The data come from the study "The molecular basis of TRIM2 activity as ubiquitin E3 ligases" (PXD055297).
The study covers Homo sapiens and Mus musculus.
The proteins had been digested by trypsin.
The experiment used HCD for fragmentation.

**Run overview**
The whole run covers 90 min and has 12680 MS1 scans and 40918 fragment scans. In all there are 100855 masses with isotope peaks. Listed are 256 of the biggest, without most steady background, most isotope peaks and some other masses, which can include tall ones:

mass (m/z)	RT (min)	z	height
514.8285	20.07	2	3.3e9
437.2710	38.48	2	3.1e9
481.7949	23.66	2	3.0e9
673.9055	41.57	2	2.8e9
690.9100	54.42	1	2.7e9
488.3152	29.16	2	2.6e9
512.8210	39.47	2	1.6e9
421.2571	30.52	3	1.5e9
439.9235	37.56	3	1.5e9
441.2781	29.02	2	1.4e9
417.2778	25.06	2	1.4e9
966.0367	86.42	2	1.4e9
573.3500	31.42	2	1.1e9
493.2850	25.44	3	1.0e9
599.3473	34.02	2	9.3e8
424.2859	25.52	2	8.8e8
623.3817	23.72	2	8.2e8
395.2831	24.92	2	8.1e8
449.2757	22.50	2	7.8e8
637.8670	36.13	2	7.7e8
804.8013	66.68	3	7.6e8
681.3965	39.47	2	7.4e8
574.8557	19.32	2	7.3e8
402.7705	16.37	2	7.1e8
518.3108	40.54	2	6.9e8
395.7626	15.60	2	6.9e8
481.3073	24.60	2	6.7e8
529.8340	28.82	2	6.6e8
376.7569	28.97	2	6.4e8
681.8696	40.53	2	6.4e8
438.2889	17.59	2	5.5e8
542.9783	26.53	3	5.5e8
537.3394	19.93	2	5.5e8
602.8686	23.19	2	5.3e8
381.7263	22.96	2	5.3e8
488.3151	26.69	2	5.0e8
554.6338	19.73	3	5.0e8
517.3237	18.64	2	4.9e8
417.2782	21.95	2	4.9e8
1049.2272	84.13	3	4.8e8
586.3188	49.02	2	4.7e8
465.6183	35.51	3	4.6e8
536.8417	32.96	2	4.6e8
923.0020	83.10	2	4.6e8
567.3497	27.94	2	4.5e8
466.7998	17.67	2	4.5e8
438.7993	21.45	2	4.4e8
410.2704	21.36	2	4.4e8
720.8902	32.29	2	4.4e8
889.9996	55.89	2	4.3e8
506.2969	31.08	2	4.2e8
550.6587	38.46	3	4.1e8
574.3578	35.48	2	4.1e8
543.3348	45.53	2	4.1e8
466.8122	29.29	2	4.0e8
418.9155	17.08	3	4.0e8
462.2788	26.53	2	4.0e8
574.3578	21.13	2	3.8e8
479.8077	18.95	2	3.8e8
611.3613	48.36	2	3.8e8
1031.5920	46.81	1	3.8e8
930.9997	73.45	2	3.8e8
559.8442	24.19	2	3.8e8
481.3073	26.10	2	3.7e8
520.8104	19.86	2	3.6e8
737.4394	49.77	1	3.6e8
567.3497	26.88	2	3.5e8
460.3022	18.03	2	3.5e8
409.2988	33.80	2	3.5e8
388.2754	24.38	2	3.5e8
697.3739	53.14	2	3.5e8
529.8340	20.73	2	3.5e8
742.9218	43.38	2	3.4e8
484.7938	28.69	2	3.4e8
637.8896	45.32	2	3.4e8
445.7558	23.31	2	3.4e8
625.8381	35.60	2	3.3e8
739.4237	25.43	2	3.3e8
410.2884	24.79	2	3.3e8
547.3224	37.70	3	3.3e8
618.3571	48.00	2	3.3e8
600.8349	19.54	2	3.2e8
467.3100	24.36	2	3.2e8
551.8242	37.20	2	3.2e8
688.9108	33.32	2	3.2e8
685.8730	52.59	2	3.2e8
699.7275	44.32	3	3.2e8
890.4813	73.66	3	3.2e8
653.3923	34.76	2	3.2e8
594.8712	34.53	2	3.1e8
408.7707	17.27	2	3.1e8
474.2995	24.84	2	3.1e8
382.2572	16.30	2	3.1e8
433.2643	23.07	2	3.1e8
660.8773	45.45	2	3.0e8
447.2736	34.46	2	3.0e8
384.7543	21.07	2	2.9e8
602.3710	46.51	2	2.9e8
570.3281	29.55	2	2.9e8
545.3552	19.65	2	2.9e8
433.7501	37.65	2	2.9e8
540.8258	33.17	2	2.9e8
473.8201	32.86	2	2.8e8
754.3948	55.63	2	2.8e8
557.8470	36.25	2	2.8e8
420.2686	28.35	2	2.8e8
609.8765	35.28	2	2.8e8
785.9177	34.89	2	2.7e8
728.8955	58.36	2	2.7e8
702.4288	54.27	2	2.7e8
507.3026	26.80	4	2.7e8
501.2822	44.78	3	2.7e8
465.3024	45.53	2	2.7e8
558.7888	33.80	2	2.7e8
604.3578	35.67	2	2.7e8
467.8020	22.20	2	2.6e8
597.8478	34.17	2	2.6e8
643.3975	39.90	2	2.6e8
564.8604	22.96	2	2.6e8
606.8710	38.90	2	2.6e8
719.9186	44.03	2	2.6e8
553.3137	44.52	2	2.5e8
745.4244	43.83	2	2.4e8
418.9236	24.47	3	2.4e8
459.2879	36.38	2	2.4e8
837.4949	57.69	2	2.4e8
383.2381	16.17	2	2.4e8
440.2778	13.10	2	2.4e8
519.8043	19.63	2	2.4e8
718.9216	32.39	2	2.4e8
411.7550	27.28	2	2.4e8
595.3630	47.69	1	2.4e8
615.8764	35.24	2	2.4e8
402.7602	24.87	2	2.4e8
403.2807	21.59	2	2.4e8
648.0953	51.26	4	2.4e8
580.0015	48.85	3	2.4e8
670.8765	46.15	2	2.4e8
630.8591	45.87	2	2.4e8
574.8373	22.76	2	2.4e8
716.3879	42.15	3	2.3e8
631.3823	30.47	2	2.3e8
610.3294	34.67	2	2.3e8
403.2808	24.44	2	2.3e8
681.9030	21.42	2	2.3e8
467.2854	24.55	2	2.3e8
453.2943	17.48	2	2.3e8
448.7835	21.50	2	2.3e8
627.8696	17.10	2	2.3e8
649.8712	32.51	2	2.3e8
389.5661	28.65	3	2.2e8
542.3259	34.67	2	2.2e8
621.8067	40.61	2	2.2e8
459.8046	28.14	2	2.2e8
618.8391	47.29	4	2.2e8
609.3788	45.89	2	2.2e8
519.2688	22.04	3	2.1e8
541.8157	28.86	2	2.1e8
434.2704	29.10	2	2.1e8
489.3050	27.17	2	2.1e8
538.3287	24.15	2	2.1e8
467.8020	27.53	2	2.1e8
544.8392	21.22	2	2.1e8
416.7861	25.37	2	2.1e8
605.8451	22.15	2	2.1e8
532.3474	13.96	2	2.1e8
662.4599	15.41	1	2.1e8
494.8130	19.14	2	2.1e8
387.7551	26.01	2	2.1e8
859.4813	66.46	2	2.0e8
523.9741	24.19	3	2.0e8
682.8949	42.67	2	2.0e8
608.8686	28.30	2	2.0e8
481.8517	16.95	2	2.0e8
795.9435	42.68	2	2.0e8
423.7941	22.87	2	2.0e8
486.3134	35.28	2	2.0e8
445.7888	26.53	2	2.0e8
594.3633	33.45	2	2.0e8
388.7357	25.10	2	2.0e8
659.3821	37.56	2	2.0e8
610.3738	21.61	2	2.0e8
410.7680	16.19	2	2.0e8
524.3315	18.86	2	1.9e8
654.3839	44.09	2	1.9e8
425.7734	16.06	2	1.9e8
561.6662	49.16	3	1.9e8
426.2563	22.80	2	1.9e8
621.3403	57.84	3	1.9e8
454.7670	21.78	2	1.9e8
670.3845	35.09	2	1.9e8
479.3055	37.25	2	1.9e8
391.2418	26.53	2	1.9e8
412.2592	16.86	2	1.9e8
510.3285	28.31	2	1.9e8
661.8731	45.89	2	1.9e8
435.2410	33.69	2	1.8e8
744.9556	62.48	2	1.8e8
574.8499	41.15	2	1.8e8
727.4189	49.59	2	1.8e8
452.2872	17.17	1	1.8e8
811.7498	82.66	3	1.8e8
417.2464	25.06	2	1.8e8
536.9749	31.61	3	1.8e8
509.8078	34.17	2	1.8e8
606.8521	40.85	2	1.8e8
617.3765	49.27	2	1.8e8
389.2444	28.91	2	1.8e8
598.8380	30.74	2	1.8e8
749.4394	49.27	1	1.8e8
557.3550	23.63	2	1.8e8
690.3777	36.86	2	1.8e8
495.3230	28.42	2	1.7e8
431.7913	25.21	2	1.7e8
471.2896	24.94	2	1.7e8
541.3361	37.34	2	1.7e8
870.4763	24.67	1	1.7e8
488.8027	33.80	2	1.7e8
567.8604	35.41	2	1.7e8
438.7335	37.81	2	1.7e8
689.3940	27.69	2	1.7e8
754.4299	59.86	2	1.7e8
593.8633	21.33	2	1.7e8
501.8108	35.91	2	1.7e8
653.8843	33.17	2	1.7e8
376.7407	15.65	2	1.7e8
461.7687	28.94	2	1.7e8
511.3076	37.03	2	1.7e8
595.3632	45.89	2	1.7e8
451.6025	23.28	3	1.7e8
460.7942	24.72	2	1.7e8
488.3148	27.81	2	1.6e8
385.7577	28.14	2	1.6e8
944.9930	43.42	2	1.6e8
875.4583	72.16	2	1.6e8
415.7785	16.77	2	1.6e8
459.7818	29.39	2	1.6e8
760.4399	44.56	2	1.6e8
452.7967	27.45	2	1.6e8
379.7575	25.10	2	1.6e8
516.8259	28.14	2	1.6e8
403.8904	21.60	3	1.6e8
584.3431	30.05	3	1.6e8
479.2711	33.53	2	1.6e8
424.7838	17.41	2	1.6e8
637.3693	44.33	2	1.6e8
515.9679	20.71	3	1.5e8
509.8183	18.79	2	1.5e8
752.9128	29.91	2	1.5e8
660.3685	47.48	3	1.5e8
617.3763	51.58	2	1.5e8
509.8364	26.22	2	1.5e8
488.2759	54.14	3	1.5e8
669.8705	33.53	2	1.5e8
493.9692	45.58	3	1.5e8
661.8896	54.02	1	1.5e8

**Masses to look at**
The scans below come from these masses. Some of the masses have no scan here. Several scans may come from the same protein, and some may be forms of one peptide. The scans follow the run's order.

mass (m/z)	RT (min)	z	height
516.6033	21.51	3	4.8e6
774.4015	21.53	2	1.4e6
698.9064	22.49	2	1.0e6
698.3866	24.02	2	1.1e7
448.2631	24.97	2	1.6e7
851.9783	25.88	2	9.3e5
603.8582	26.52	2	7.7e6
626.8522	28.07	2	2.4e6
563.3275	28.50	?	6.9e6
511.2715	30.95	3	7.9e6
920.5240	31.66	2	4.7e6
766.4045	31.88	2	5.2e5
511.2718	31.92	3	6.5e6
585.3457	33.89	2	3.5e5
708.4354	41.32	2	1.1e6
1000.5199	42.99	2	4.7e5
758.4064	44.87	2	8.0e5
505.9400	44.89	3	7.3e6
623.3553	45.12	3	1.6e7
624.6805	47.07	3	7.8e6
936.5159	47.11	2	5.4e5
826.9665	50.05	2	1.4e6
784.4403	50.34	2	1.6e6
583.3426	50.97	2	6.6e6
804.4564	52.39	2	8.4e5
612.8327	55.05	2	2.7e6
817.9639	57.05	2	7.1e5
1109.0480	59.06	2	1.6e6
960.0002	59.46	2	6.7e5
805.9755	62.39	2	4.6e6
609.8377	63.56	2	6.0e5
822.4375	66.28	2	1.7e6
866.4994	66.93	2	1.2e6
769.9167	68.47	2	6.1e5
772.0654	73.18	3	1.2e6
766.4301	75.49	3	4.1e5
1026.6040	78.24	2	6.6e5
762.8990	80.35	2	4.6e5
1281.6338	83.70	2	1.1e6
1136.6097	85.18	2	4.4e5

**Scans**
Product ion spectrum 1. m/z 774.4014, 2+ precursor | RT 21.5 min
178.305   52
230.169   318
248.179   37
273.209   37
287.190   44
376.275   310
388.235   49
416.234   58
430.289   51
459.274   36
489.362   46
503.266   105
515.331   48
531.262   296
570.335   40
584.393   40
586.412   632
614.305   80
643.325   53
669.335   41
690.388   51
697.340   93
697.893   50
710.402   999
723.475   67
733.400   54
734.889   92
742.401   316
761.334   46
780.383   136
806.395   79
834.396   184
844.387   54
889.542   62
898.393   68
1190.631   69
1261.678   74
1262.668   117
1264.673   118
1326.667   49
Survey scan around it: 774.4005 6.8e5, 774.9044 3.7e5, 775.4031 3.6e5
What each peak is:
376.275	y1
489.362	y2
586.412	y3
723.475	y4
287.190	b1
416.234	b2
531.262	b3
761.334	b5-CH4SO
898.393	b6-CH4SO
388.235	a2
503.266	a3
742.401	parent-CH4SO^2
230.169	whole tag
Candidate: (tmt)-GEDM(ox)M(ox)HPLK(tmt), high, 99%

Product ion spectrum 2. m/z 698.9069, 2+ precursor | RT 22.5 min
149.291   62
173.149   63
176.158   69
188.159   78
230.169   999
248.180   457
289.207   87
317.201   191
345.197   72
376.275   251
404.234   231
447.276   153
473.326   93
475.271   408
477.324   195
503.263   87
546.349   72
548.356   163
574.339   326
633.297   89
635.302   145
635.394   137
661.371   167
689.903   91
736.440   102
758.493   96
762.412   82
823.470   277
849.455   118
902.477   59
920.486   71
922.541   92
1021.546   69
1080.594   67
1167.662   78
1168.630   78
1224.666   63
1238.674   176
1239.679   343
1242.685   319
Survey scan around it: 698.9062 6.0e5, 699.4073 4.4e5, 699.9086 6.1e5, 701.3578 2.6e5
What each peak is:
376.275	y1
477.324	y2
548.356	y3
635.394	y4
736.440	y5
823.470	y6
922.541	y7
317.201	b1
404.234	b2
475.271	b3
574.339	b4
661.371	b5
762.412	b6
849.455	b7
920.486	b8
1021.546	b9
902.477	b8-H2O
289.207	a1
447.276	a3
689.903	parent-H2O^2
230.169	whole tag
Candidate: (tmt)-SSAVSTSATK(tmt), high, 99%

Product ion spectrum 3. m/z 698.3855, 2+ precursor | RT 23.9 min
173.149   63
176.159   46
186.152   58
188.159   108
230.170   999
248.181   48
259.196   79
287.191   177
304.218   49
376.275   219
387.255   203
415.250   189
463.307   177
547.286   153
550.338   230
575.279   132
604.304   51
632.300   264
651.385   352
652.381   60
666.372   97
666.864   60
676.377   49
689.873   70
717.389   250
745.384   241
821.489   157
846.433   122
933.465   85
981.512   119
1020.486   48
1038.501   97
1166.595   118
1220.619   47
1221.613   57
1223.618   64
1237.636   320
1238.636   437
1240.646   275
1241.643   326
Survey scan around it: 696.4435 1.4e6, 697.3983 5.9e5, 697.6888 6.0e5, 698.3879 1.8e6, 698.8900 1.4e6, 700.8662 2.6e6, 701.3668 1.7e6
What each peak is:
376.275	y1
463.307	y2
550.338	y3
651.385	y4
821.489	y6
981.512	y7
287.191	b1
415.250	b2
575.279	b3
632.300	b4
745.384	b5
846.433	b6
933.465	b7
1020.486	b8
259.196	a1
387.255	a2
547.286	a3
604.304	a4
717.389	a5
689.873	parent-NH3^2
230.170	whole tag
Candidate: (tmt)-GQC(cam)GITSSK(tmt), high, 99%

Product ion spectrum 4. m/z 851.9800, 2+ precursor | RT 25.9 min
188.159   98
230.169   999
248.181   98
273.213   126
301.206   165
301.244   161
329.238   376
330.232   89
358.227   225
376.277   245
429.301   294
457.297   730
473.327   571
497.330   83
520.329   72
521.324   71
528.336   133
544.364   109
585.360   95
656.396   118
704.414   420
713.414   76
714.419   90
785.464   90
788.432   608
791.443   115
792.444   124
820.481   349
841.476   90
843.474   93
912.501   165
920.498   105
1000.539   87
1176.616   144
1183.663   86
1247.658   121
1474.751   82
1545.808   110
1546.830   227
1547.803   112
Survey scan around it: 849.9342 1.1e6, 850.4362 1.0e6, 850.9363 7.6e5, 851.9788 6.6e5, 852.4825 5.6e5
What each peak is:
376.277	y1
520.329	y3
704.414	y5
791.443	y6
301.206	b1
358.227	b2
457.297	b3
528.336	b4
585.360	b5
656.396	b6
713.414	b7
841.476	b9
912.501	b10
273.213	a1
330.232	a2
429.301	a3
843.474	parent-NH3^2
230.169	whole tag
Candidate: (tmt)-AGVAGAGAGASPSGSK(tmt), high, 99%

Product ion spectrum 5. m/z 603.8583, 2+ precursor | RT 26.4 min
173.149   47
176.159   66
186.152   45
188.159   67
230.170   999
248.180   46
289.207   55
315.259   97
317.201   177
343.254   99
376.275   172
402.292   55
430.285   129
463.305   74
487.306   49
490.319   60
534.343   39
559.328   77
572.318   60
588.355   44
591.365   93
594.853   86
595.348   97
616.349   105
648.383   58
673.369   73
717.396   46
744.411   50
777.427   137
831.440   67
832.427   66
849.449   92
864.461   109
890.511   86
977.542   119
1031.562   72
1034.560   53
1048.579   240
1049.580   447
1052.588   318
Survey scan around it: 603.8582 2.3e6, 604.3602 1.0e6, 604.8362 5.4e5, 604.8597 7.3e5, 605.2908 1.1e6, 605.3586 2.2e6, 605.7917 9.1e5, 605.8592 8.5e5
What each peak is:
376.275	y1
463.305	y2
534.343	y3
648.383	y4
777.427	y5
864.461	y6
343.254	b1
430.285	b2
559.328	b3
673.369	b4
744.411	b5
831.440	b6
315.259	a1
402.292	a2
594.853	parent-H2O^2
595.348	parent-NH3^2
230.170	whole tag
Candidate: (tmt)-LSENASK(tmt), high, 99%

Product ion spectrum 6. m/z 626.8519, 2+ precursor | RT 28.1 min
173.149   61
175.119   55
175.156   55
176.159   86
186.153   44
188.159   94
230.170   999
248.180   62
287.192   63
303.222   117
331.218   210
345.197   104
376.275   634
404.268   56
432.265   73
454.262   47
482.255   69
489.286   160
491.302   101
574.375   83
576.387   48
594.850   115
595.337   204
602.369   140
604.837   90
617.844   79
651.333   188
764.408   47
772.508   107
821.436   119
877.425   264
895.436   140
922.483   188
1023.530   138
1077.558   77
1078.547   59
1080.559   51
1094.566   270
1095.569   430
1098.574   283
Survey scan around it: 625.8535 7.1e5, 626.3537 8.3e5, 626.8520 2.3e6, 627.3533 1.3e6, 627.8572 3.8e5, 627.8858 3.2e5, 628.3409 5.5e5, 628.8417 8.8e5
What each peak is:
376.275	y1
491.302	y2
651.333	y3
764.408	y4
821.436	y5
922.483	y6
331.218	b1
432.265	b2
489.286	b3
602.369	b4
877.425	b6
303.222	a1
404.268	a2
574.375	a4
617.844	parent-H2O^2
230.170	whole tag
Candidate: (tmt)-TTGIC(cam)DK(tmt), high, 99%

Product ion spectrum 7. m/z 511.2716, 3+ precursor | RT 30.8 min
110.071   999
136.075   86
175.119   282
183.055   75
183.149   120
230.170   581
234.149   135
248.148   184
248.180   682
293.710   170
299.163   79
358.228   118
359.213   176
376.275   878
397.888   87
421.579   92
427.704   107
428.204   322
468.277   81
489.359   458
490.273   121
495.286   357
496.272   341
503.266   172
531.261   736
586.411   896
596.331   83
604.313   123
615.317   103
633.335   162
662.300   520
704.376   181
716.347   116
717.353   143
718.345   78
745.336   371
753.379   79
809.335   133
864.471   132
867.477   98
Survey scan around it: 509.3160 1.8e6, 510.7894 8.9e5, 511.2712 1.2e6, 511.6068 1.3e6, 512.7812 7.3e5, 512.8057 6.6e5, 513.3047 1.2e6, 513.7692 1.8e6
Relative to scan 1, this peptide measures about 16.00 Da lighter. Recurring here: scan 1's b3, y1, y2 and y3.
What each peak is:
376.275	y1
489.359	y2
586.411	y3
293.710	y3^2
531.261	b3
662.300	b4
809.335	b5
745.336	b5-CH4SO
503.266	a3
110.071	immonium H
230.170	whole tag
Candidate: (tmt)-GEDMM(ox)HPLK(tmt), high, 98%

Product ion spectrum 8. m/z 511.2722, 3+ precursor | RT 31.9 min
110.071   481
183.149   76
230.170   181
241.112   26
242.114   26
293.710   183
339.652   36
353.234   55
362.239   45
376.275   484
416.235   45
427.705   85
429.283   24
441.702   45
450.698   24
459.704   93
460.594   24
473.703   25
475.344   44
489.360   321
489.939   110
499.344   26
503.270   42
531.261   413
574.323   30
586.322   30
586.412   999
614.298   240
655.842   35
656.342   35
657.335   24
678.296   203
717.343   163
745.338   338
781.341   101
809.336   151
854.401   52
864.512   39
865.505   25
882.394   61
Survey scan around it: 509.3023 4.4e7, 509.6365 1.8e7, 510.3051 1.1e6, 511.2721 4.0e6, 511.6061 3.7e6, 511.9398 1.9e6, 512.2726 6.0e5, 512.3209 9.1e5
Same precursor as scan 7. A modification may sit on another residue here, which would move the fragments between the two sites. Shared peaks include scan 7's b3, b5, y1, y2, y3 and y3^2.
What each peak is:
376.275	y1
489.360	y2
586.412	y3
293.710	y3^2
362.239	y4^2
416.235	b2
531.261	b3
678.296	b4
809.336	b5
473.703	b6^2
614.298	b4-CH4SO
745.338	b5-CH4SO
882.394	b6-CH4SO
503.270	a3
781.341	a5
489.939	parent-CH4SO^3
110.071	immonium H
230.170	whole tag
Candidate: (tmt)-GEDM(ox)MHPLK(tmt), high, 99%

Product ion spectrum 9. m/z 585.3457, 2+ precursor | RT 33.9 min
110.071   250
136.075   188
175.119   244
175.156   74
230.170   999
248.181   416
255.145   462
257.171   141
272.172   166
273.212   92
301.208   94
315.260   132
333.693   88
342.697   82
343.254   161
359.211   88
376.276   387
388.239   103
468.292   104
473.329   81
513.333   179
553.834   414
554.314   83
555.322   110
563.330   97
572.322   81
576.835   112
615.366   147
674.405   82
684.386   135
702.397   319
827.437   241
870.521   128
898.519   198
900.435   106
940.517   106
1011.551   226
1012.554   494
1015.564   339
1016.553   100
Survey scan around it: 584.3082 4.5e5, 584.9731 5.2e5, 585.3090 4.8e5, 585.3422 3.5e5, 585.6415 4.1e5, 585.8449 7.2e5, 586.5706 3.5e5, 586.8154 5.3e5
What each peak is:
175.119	y1
272.172	y2
468.292	y4
555.322	y5
827.437	y8
343.254	b1
615.366	b4
702.397	b5
898.519	b7
255.145	y2-NH3
684.386	b5-H2O
315.260	a1
674.405	a5
870.521	a7
576.835	parent-NH3^2
230.170	whole tag
Candidate: (tmt)-LGNTSPVPR, high, 99%

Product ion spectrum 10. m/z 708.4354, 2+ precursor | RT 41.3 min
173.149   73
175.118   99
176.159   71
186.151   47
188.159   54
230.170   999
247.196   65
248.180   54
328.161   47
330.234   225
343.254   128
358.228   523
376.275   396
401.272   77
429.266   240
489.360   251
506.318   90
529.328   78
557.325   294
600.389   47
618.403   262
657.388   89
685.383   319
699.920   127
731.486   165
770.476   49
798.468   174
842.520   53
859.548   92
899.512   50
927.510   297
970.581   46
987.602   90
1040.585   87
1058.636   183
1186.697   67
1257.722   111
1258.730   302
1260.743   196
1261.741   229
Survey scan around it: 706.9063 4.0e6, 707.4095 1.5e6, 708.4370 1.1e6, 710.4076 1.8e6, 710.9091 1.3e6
What each peak is:
376.275	y1
489.360	y2
618.403	y3
731.486	y4
859.548	y5
987.602	y6
1058.636	y7
358.228	b1
429.266	b2
557.325	b3
685.383	b4
798.468	b5
927.510	b6
1040.585	b7
600.389	y3-H2O
842.520	y5-NH3
970.581	y6-NH3
330.234	a1
401.272	a2
529.328	a3
657.388	a4
770.476	a5
899.512	a6
699.920	parent-NH3^2
328.161	internal-AQQ
230.170	whole tag
Candidate: (tmt)-QAQQIELK(tmt), high, 99%

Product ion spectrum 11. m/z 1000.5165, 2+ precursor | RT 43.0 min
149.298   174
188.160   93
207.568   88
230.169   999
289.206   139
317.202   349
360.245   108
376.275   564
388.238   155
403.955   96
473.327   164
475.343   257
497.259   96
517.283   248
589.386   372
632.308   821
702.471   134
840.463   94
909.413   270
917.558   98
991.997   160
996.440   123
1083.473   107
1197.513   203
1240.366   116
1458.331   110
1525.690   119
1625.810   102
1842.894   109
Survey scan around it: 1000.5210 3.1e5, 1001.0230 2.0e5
What each peak is:
376.275	y1
475.343	y2
589.386	y3
702.471	y4
917.558	y6
317.202	b1
388.238	b2
517.283	b3
632.308	b4
909.413	b6
996.440	b7
1083.473	b8
1197.513	b9
1525.690	b12
289.206	a1
360.245	a2
991.997	parent-NH3^2
230.169	whole tag
Candidate: (tmt)-SAEDYNSSNTLNVK(tmt), high, 99%

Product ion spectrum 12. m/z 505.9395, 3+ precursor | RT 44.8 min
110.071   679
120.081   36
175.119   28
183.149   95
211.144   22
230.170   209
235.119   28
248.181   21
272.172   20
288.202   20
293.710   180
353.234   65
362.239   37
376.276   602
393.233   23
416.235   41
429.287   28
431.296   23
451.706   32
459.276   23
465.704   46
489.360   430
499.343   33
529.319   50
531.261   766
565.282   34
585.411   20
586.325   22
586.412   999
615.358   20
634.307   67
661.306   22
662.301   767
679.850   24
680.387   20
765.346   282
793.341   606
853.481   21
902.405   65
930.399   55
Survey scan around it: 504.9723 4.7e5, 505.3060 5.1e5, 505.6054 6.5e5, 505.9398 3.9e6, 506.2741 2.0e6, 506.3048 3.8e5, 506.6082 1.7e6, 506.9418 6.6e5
Compared with scan 7, the neutral mass is about 16.00 Da lighter. The peaks in common include scan 7's b3, b4, y1, y2, y3 and y3^2. Moved by the same mass: scan 7's b5 to 793.341.
What each peak is:
376.276	y1
489.360	y2
586.412	y3
293.710	y3^2
362.239	y4^2
416.235	b2
531.261	b3
662.301	b4
793.341	b5
930.399	b6
465.704	b6^2
634.307	a4
765.346	a5
902.405	a6
183.149	internal-PL-CO
211.144	internal-PL
235.119	internal-HP
110.071	immonium H
230.170	whole tag
Candidate: (tmt)-GEDMMHPLK(tmt), high, 99%

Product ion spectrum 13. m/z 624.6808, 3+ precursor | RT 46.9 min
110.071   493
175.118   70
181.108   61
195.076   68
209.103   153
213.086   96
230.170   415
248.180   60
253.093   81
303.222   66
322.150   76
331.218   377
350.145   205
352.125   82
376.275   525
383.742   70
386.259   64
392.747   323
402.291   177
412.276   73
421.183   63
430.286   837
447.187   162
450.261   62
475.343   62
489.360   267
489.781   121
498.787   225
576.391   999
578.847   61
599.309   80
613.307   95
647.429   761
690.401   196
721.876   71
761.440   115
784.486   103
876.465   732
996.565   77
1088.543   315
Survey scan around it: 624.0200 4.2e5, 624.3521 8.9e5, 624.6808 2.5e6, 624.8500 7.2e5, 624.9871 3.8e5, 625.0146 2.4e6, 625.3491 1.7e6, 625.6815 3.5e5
What each peak is:
376.275	y1
489.360	y2
576.391	y3
647.429	y4
784.486	y5
392.747	y5^2
450.261	y6^2
996.565	y7
498.787	y7^2
721.876	y11^2
331.218	b1
430.286	b2
690.401	b4
761.440	b5
876.465	b6
1088.543	b8
613.307	b9^2
383.742	y5-H2O^2
489.781	y7-H2O^2
412.276	b2-H2O
303.222	a1
402.291	a2
181.108	internal-HA-CO
209.103	internal-HA
213.086	internal-DP
253.093	internal-DH
350.145	internal-PDH
421.183	internal-PDHA
447.187	internal-PYAD
110.071	immonium H
230.170	whole tag
Candidate: (tmt)-TVPYADPDHASLK(tmt), high, 99%

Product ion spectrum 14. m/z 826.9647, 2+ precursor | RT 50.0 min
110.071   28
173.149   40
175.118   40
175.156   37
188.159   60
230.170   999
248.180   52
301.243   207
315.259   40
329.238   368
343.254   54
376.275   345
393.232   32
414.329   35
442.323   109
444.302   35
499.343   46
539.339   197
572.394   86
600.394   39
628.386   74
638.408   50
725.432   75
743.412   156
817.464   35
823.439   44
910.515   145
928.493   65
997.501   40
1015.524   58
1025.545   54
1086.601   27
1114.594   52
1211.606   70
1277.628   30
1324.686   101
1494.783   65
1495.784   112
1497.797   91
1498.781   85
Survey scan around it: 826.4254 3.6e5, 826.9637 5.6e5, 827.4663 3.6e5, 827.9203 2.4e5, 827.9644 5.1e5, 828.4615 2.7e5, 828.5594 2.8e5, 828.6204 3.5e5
What each peak is:
376.275	y1
539.339	y2
638.408	y3
725.432	y4
910.515	y6
1025.545	y7
1211.606	y9
1324.686	y10
329.238	b1
442.323	b2
499.343	b3
628.386	b4
743.412	b5
928.493	b7
1015.524	b8
1114.594	b9
301.243	a1
414.329	a2
600.394	a4
1086.601	a9
230.170	whole tag
Candidate: (tmt)-VIGEDGQSVYK(tmt), high, 99%

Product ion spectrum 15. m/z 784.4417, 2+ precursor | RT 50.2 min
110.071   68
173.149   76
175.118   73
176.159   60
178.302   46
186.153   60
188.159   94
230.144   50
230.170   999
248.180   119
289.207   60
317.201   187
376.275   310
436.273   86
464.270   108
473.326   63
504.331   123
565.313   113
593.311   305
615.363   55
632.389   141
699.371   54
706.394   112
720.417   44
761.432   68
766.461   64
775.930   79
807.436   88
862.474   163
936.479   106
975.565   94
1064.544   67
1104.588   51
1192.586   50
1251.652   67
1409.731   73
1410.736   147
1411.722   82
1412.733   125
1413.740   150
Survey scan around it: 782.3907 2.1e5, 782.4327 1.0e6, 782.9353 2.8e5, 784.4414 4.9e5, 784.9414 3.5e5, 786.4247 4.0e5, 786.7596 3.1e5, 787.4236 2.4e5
What each peak is:
376.275	y1
504.331	y2
632.389	y3
761.432	y4
862.474	y5
975.565	y6
1104.588	y7
1251.652	y8
317.201	b1
464.270	b2
593.311	b3
706.394	b4
807.436	b5
936.479	b6
1064.544	b7
1192.586	b8
615.363	y3-NH3
289.207	a1
436.273	a2
565.313	a3
775.930	parent-NH3^2
230.170	whole tag
Candidate: (tmt)-SFELTEQQK(tmt), high, 99%

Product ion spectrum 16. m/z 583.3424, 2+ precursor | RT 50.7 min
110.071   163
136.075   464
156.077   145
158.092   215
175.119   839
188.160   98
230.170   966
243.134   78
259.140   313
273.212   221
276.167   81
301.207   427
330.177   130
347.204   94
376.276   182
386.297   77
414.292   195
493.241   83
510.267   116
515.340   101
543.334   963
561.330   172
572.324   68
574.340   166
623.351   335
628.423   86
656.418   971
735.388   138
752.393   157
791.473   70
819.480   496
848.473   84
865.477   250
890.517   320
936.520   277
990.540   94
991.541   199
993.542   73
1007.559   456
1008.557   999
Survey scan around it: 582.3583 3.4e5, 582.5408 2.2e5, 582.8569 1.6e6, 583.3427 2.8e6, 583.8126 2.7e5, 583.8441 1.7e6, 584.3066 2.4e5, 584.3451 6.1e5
What each peak is:
175.119	y1
276.167	y2
347.204	y3
510.267	y4
623.351	y5
752.393	y6
865.477	y7
301.207	b1
414.292	b2
543.334	b3
656.418	b4
819.480	b5
890.517	b6
158.092	y1-NH3
259.140	y2-NH3
330.177	y3-NH3
493.241	y4-NH3
273.212	a1
386.297	a2
515.340	a3
628.423	a4
574.340	parent-H2O^2
243.134	internal-LE
136.075	immonium Y
230.170	whole tag
Candidate: (tmt)-ALEIYATR, high, 99%

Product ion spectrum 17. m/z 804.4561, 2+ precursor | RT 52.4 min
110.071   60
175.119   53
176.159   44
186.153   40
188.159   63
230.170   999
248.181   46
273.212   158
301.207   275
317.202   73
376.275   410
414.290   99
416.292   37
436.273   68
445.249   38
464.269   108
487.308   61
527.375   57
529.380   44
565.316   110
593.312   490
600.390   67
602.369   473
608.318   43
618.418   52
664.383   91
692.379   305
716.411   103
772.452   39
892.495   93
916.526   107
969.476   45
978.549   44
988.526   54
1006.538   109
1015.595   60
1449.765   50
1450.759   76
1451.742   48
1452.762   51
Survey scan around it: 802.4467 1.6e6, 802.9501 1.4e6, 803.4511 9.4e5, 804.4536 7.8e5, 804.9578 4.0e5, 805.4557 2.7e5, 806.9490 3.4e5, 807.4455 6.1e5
What each peak is:
376.275	y1
602.369	y3
716.411	y4
916.526	y6
1015.595	y7
301.207	b1
464.269	b2
593.312	b3
692.379	b4
892.495	b6
1006.538	b7
487.308	y2-H2O
988.526	b7-H2O
273.212	a1
436.273	a2
565.316	a3
664.383	a4
978.549	a7
230.170	whole tag
Candidate: (tmt)-AYEVLSNPEK(tmt), high, 99%

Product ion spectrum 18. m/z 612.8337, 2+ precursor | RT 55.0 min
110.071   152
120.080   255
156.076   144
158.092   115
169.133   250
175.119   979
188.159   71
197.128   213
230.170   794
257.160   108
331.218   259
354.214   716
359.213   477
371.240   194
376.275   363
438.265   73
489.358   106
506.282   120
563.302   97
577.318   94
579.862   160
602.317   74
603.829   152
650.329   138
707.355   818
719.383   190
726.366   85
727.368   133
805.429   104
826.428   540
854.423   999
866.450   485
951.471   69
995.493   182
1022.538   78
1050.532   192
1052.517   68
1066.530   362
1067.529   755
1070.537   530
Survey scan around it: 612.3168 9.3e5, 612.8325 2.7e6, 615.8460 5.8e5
What each peak is:
175.119	y1
371.240	y3
719.383	y7
866.450	y8
359.213	b1
506.282	b2
563.302	b3
650.329	b4
707.355	b5
854.423	b6
951.471	b7
158.092	y1-NH3
257.160	y2-NH3
354.214	y3-NH3
331.218	a1
826.428	a6
603.829	parent-H2O^2
169.133	internal-PV-CO
197.128	internal-PV
120.080	immonium F
230.170	whole tag
Candidate: (tmt)-EFGSGFPVR, high, 99%

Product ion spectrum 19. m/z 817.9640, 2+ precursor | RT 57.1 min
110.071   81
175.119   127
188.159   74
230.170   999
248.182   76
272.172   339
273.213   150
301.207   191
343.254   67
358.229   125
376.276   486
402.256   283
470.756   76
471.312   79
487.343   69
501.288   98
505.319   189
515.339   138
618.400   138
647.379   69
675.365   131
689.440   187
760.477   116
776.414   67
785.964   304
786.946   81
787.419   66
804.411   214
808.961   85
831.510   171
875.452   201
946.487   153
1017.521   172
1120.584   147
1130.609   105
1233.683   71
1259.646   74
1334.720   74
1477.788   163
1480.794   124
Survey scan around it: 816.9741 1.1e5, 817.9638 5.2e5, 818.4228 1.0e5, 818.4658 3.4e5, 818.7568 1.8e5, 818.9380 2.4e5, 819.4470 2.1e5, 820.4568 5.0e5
What each peak is:
376.276	y1
505.319	y2
618.400	y3
689.440	y4
760.477	y5
831.510	y6
1120.584	y8
1233.683	y9
1334.720	y10
301.207	b1
402.256	b2
515.339	b3
675.365	b4
804.411	b5
875.452	b6
946.487	b7
1017.521	b8
1130.609	b9
1259.646	b10
273.213	a1
487.343	a3
647.379	a4
776.414	a5
808.961	parent-H2O^2
230.170	whole tag
Candidate: (tmt)-ATIC(cam)EAAALEK(tmt), high, 99%

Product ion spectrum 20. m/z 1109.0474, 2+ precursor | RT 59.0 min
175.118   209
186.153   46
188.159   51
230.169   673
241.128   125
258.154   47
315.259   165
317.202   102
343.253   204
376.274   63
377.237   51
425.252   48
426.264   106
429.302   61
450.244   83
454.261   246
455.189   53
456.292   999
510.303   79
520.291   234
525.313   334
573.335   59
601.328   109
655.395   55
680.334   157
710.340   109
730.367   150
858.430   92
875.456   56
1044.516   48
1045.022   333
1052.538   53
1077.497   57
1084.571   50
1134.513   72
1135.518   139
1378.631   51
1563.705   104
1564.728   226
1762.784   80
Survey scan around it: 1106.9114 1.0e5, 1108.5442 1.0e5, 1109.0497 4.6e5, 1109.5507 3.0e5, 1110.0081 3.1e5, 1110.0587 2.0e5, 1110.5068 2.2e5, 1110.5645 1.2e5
What each peak is:
175.118	y1
450.244	y4
680.334	y6
1134.513	y10
343.253	b1
655.395	b4
315.259	a1
429.302	a2
230.169	whole tag
Candidate: (tmt)-LNPTWNQPNQDTEAGFR, fairly high, 90%

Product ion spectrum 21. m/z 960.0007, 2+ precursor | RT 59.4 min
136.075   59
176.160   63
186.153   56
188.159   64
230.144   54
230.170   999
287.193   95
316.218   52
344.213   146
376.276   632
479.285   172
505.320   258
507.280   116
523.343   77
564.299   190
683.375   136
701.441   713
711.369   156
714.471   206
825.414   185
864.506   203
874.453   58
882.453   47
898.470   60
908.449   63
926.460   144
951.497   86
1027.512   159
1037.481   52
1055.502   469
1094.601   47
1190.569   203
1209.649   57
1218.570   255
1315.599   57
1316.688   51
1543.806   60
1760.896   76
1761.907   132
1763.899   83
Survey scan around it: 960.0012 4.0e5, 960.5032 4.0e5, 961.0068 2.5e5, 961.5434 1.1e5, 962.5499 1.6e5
What each peak is:
376.276	y1
505.320	y2
701.441	y4
864.506	y5
1094.601	y7
287.193	b1
344.213	b2
507.280	b3
564.299	b4
711.369	b5
825.414	b6
926.460	b7
1055.502	b8
1218.570	b9
908.449	b7-H2O
316.218	a2
479.285	a3
683.375	a5
898.470	a7
1027.512	a8
1190.569	a9
951.497	parent-NH3^2
136.075	immonium Y
230.170	whole tag
Candidate: (tmt)-GGYGFNTEYPVEK(tmt), high, 99%

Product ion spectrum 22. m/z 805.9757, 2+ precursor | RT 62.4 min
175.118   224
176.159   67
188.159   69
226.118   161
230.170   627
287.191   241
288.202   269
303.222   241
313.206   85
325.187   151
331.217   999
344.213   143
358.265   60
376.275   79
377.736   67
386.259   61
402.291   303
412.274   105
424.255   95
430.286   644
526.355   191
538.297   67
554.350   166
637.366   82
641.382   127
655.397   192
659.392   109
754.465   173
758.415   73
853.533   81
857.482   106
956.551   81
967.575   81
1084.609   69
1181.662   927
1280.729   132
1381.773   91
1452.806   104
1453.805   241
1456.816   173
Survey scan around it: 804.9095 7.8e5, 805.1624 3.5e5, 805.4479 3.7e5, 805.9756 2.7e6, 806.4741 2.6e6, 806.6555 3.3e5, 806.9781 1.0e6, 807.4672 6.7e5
What each peak is:
175.118	y1
288.202	y2
758.415	y6
857.482	y7
956.551	y8
1084.609	y9
1181.662	y10
1280.729	y11
331.217	b1
430.286	b2
655.397	b4
754.465	b5
853.533	b6
967.575	b7
412.274	b2-H2O
303.222	a1
402.291	a2
226.118	internal-PQ
325.187	internal-VPQ
424.255	internal-VPQV
538.297	internal-PQVVN
637.366	internal-PQVVNV
230.170	whole tag
Candidate: (tmt)-TVPQVVNVQELR, high, 99%

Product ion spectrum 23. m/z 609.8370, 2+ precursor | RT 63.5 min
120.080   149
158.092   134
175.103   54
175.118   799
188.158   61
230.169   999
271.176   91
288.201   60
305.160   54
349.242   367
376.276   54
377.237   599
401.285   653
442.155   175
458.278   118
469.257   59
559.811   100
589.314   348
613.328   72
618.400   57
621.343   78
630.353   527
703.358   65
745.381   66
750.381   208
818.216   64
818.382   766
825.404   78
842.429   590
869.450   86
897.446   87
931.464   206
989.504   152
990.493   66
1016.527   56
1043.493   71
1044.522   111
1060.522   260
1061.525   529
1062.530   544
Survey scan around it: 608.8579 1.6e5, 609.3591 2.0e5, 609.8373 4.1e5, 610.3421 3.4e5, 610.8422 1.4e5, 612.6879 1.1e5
What each peak is:
175.118	y1
288.201	y2
401.285	y3
630.353	y5
745.381	y6
842.429	y7
377.237	b1
589.314	b3
703.358	b4
818.382	b5
931.464	b6
158.092	y1-NH3
271.176	y2-NH3
613.328	y5-NH3
825.404	y7-NH3
349.242	a1
442.155	internal-PDND
120.080	immonium F
230.169	whole tag
Candidate: (tmt)-FPDNDLLR, high, 99%

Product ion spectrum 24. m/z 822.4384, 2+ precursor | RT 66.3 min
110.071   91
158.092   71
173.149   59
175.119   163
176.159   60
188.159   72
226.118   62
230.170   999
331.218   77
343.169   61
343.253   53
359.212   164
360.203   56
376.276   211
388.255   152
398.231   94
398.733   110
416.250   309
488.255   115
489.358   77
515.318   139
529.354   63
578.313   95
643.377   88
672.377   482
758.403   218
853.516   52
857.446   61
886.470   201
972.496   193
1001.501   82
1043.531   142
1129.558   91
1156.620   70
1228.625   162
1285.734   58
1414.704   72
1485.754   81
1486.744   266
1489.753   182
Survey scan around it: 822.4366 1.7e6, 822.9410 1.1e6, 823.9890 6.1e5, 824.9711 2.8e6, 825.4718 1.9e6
What each peak is:
175.119	y1
360.203	y4
488.255	y5
672.377	y7
886.470	y9
1001.501	y10
1129.558	y11
1228.625	y12
416.250	b1
515.318	b2
643.377	b3
758.403	b4
972.496	b6
1043.531	b7
1156.620	b8
158.092	y1-NH3
343.169	y4-NH3
388.255	a1
230.170	whole tag
Candidate: (tmt)-WVQDVDALQAGGR, high, 99%

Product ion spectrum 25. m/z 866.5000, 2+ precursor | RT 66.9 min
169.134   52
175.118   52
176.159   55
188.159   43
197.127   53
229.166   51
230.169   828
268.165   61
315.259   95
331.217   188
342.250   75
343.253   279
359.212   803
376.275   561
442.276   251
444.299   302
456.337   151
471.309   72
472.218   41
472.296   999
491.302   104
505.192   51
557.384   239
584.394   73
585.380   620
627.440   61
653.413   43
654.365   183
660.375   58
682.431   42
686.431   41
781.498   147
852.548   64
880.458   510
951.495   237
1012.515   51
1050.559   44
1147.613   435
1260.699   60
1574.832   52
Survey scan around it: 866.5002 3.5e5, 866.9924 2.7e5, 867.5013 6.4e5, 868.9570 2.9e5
What each peak is:
376.275	y1
491.302	y2
654.365	y3
880.458	y5
951.495	y6
1050.559	y7
1147.613	y8
1260.699	y9
359.212	b1
472.296	b2
585.380	b3
682.431	b4
781.498	b5
331.217	a1
444.299	a2
557.384	a3
169.134	internal-PV-CO
197.127	internal-PV
268.165	internal-PVA
505.192	internal-PEYD
230.169	whole tag
Candidate: (tmt)-EIIPVAPEYDK(tmt), high, 99%

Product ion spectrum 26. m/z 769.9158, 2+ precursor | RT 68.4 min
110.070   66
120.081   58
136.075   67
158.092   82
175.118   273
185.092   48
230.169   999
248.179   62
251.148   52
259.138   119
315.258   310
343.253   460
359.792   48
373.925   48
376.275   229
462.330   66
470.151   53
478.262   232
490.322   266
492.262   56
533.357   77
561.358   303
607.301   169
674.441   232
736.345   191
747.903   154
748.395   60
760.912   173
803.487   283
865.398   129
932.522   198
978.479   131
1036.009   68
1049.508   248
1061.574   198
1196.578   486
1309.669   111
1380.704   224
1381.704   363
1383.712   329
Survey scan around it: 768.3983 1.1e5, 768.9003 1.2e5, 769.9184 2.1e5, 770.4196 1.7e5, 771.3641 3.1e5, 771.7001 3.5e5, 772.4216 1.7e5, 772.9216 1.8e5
What each peak is:
175.118	y1
478.262	y4
607.301	y5
736.345	y6
865.398	y7
978.479	y8
1049.508	y9
1196.578	y10
343.253	b1
490.322	b2
561.358	b3
674.441	b4
803.487	b5
932.522	b6
1061.574	b7
158.092	y1-NH3
259.138	y2-NH3
315.258	a1
462.330	a2
533.357	a3
760.912	parent-H2O^2
120.081	immonium F
230.169	whole tag
Candidate: (tmt)-LFAIEEETTTR, high, 99%

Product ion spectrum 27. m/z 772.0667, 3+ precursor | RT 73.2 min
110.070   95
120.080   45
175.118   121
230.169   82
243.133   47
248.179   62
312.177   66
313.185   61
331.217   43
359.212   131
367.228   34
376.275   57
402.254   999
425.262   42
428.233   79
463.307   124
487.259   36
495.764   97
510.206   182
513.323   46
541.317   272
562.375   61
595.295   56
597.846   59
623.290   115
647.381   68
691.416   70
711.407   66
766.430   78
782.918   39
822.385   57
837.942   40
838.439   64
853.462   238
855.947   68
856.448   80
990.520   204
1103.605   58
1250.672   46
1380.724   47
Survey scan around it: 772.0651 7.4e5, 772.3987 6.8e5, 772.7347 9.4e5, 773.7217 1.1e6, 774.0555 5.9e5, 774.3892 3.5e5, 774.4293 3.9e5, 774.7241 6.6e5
What each peak is:
175.118	y1
312.177	y2
425.262	y3
766.430	y6
853.462	y7
990.520	y8
495.764	y8^2
1103.605	y9
1250.672	y10
359.212	b1
510.206	b2
623.290	b3
822.385	b5
837.942	y14-NH3^2
331.217	a1
595.295	a3
243.133	internal-LE
313.185	internal-LQA
110.070	immonium H
120.080	immonium F
230.169	whole tag
838.439	y14-NH3^2 iso1
Candidate: (tmt)-EC(triox)LQALEFLHSNQVIHR, fairly high, 90%

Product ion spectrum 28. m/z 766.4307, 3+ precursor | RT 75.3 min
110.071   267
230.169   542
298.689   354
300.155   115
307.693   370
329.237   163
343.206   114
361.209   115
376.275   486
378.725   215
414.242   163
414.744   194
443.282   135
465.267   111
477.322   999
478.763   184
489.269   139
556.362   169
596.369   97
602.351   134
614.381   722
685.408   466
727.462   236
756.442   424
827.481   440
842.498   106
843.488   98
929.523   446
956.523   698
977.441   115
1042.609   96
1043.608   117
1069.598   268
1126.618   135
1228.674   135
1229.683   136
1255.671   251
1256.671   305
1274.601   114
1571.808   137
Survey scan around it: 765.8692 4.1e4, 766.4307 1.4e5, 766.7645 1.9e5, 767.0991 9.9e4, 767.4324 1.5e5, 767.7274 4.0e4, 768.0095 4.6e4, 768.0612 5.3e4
What each peak is:
376.275	y1
477.322	y2
614.381	y3
307.693	y3^2
727.462	y4
842.498	y5
929.523	y6
465.267	y6^2
1042.609	y7
1228.674	y9
329.237	b1
443.282	b2
556.362	b3
685.408	b4
756.442	b5
827.481	b6
956.523	b7
1069.598	b8
1126.618	b9
1255.671	b10
596.369	y3-H2O
298.689	y3-H2O^2
300.155	internal-ELG
110.071	immonium H
230.169	whole tag
1043.608	y7 iso1
1229.683	y9 iso1
1256.671	b10 iso1
Candidate: (tmt)-VNLEAAELGEISDIHTK(tmt), high, 99%

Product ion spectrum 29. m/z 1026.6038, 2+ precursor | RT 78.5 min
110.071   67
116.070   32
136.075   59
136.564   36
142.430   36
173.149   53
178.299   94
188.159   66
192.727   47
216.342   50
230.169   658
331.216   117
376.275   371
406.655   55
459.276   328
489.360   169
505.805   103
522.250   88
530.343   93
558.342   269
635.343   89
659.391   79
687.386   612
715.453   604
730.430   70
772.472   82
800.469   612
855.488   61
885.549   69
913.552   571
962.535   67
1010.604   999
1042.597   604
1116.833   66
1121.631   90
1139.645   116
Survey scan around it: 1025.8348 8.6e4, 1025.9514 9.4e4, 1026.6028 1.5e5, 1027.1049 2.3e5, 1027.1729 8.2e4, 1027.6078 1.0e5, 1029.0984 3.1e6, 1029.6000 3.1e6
What each peak is:
376.275	y1
489.360	y2
715.453	y4
1010.604	y7
505.805	y7^2
331.216	b1
459.276	b2
558.342	b3
687.386	b4
800.469	b5
913.552	b6
1042.597	b7
1139.645	b8
1121.631	b8-H2O
530.343	a3
659.391	a4
772.472	a5
230.169	whole tag
Candidate: (tmt)-TQVELLEPPTPELK(tmt), high, 99%

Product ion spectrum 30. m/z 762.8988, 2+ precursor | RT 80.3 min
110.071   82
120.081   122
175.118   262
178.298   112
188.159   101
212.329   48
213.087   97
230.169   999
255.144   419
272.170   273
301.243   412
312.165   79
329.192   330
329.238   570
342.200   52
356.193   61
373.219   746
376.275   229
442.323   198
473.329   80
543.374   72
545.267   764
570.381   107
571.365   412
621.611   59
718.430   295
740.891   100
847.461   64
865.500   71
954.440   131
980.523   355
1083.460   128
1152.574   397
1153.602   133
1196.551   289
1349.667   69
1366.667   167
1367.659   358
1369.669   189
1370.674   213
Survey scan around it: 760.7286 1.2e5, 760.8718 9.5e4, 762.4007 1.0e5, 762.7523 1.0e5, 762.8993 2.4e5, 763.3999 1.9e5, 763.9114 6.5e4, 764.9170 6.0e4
What each peak is:
175.118	y1
272.170	y2
373.219	y3
545.267	y5
954.440	y8
1083.460	y9
1196.551	y10
329.238	b1
442.323	b2
571.365	b3
718.430	b4
865.500	b5
980.523	b6
1152.574	b8
255.144	y2-NH3
356.193	y3-NH3
301.243	a1
543.374	a3
120.081	immonium F
230.169	whole tag
Candidate: (tmt)-VIEFFDGDTPR, high, 99%

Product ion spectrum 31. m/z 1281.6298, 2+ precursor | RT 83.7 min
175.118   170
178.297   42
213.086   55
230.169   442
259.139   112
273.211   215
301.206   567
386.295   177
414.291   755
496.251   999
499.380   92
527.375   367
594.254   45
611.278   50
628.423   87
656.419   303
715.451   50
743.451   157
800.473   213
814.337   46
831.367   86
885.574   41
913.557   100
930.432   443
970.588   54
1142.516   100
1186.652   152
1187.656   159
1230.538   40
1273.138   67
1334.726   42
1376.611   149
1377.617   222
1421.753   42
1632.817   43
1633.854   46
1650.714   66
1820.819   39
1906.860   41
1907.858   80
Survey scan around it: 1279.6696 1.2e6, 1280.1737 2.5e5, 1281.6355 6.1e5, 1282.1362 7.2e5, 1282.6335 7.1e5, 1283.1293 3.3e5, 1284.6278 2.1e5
What each peak is:
175.118	y1
496.251	y4
611.278	y5
831.367	y7
930.432	y8
1142.516	y10
1376.611	y12
1906.860	y18
301.206	b1
414.291	b2
527.375	b3
656.419	b4
743.451	b5
800.473	b6
913.557	b7
970.588	b8
1186.652	b10
1632.817	b14
259.139	y2-NH3
594.254	y5-NH3
814.337	y7-NH3
273.211	a1
386.295	a2
499.380	a3
628.423	a4
715.451	a5
213.086	internal-PD
230.169	whole tag
1187.656	b10 iso1
1377.617	y12 iso1
1907.858	y18 iso1
Candidate: (tmt)-ALIESGLGTDFSPDVGYN(deam)GYTR, high, 99%

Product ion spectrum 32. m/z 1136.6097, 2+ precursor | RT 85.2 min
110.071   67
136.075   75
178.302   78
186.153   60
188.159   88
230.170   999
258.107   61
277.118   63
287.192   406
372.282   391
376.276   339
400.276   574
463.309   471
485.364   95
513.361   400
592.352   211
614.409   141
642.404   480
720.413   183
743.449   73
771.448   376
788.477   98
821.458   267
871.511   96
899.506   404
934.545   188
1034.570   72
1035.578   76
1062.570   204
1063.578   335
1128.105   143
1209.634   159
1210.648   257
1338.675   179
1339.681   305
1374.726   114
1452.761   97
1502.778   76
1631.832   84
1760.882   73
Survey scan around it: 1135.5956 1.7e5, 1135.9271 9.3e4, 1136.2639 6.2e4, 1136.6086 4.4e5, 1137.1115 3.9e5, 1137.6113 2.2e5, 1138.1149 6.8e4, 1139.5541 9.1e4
What each peak is:
376.276	y1
463.309	y2
592.352	y3
720.413	y4
821.458	y5
934.545	y6
1063.578	y7
1210.648	y8
287.192	b1
400.276	b2
513.361	b3
642.404	b4
771.448	b5
899.506	b6
1062.570	b7
1209.634	b8
1338.675	b9
372.282	a2
485.364	a3
614.409	a4
743.449	a5
871.511	a6
1034.570	a7
1128.105	parent-NH3^2
258.107	internal-EQ
277.118	internal-FE
136.075	immonium Y
230.170	whole tag
1035.578	a7 iso1
Candidate: (tmt)-GLLEEQYFELTQESK(tmt), low, 50%; else (tmt)-GILEEQYFELTQESK(tmt), low, 50%

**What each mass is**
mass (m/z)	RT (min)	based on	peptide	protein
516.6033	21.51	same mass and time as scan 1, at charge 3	(tmt)-GEDM(ox)M(ox)HPLK(tmt)	Dnaja2
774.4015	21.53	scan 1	(tmt)-GEDM(ox)M(ox)HPLK(tmt)	Dnaja2
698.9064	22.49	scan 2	(tmt)-SSAVSTSATK(tmt)	Nup214
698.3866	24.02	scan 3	(tmt)-GQC(cam)GITSSK(tmt)	Tspan3
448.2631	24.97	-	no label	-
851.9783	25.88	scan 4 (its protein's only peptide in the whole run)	(tmt)-AGVAGAGAGASPSGSK(tmt)	Bahcc1 (rests on one peptide)
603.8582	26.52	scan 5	(tmt)-LSENASK(tmt)	Phf2
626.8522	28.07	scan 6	(tmt)-TTGIC(cam)DK(tmt)	Toe1
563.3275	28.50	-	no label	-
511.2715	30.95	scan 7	(tmt)-GEDMM(ox)HPLK(tmt)	Dnaja2
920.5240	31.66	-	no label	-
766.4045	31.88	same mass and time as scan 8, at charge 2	(tmt)-GEDM(ox)MHPLK(tmt)	Dnaja2
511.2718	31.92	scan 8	(tmt)-GEDM(ox)MHPLK(tmt)	Dnaja2
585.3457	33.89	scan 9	(tmt)-LGNTSPVPR	Cep170b
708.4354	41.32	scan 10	(tmt)-QAQQIELK(tmt)	Pitrm1
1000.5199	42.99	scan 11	(tmt)-SAEDYNSSNTLNVK(tmt)	Pak1
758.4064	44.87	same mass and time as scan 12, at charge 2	(tmt)-GEDMMHPLK(tmt)	Dnaja2
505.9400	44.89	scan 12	(tmt)-GEDMMHPLK(tmt)	Dnaja2
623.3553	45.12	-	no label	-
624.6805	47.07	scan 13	(tmt)-TVPYADPDHASLK(tmt)	Pitrm1
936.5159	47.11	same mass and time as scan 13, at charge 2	(tmt)-TVPYADPDHASLK(tmt)	Pitrm1
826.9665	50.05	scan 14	(tmt)-VIGEDGQSVYK(tmt)	Tbk1
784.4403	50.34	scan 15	(tmt)-SFELTEQQK(tmt)	Acadm
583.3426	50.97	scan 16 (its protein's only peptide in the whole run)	(tmt)-ALEIYATR	Klc2 (rests on one peptide)
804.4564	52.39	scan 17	(tmt)-AYEVLSNPEK(tmt)	Dnaja2
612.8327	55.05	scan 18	(tmt)-EFGSGFPVR	Kdm5b
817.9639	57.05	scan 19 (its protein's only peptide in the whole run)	(tmt)-ATIC(cam)EAAALEK(tmt)	Zdhhc18 (rests on one peptide)
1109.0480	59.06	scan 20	(tmt)-LNPTWNQPNQDTEAGFR	Myg1
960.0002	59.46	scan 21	(tmt)-GGYGFNTEYPVEK(tmt)	Acadm
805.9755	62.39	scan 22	(tmt)-TVPQVVNVQELR	Nup214
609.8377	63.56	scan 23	(tmt)-FPDNDLLR	Kdm5b
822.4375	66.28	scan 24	(tmt)-WVQDVDALQAGGR	Kdm5b
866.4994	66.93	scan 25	(tmt)-EIIPVAPEYDK(tmt)	Acadm
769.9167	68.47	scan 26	(tmt)-LFAIEEETTTR	Tbk1
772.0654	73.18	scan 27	(tmt)-EC(triox)LQALEFLHSNQVIHR	Pak1
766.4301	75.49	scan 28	(tmt)-VNLEAAELGEISDIHTK(tmt)	Tbk1
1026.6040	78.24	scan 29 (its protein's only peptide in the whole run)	(tmt)-TQVELLEPPTPELK(tmt)	Gys1 (rests on one peptide)
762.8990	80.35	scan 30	(tmt)-VIEFFDGDTPR	Cep170b
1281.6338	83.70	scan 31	(tmt)-ALIESGLGTDFSPDVGYN(deam)GYTR	Pitrm1
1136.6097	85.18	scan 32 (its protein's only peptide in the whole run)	(tmt)-GLLEEQYFELTQESK(tmt) (I or L uncertain)	Rock1 (rests on one peptide)

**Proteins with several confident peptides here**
- Scans 1, 7, 8, 12 and 17: 2 peptides of DnaJ homolog subfamily A member 2 (Dnaja2, Q9QYJ0). These scans cover residues 53-62 and 113-121 of its 412 residues.
- Scans 2 and 22: 2 peptides of Nuclear pore complex protein Nup214 (Nup214, Q80U93). These scans cover residues 1056-1065 and 1124-1135 of its 2085 residues.
- Scans 9 and 30: 2 peptides of Centrosomal protein of 170 kDa protein B (Cep170b, Q80U49). These scans cover residues 405-415 and 474-482 of its 1574 residues.
- Scans 10, 13 and 31: 3 peptides of Presequence protease, mitochondrial (Pitrm1, Q8K411). These scans cover residues 364-385, 635-642 and 871-883 of its 1036 residues.
- Scans 11 and 27: 2 peptides of Serine/threonine-protein kinase PAK 1 (Pak1, O88643). These scans cover residues 149-162 and 372-388 of its 545 residues.
- Scans 14, 26 and 28: 3 peptides of Serine/threonine-protein kinase TBK1 (Tbk1, Q9WUN2). These scans cover residues 70-80, 144-154 and 488-504 of its 729 residues.
- Scans 15, 21 and 25: 3 peptides of Medium-chain specific acyl-CoA dehydrogenase, mitochondrial (Acadm, P45952). These scans cover residues 38-46, 59-69 and 377-389 of its 421 residues.
- Scans 18, 23 and 24: 3 peptides of Lysine-specific demethylase 5B (Kdm5b, Q80Y84). These scans cover residues 433-441, 791-798 and 1020-1032 of its 1544 residues.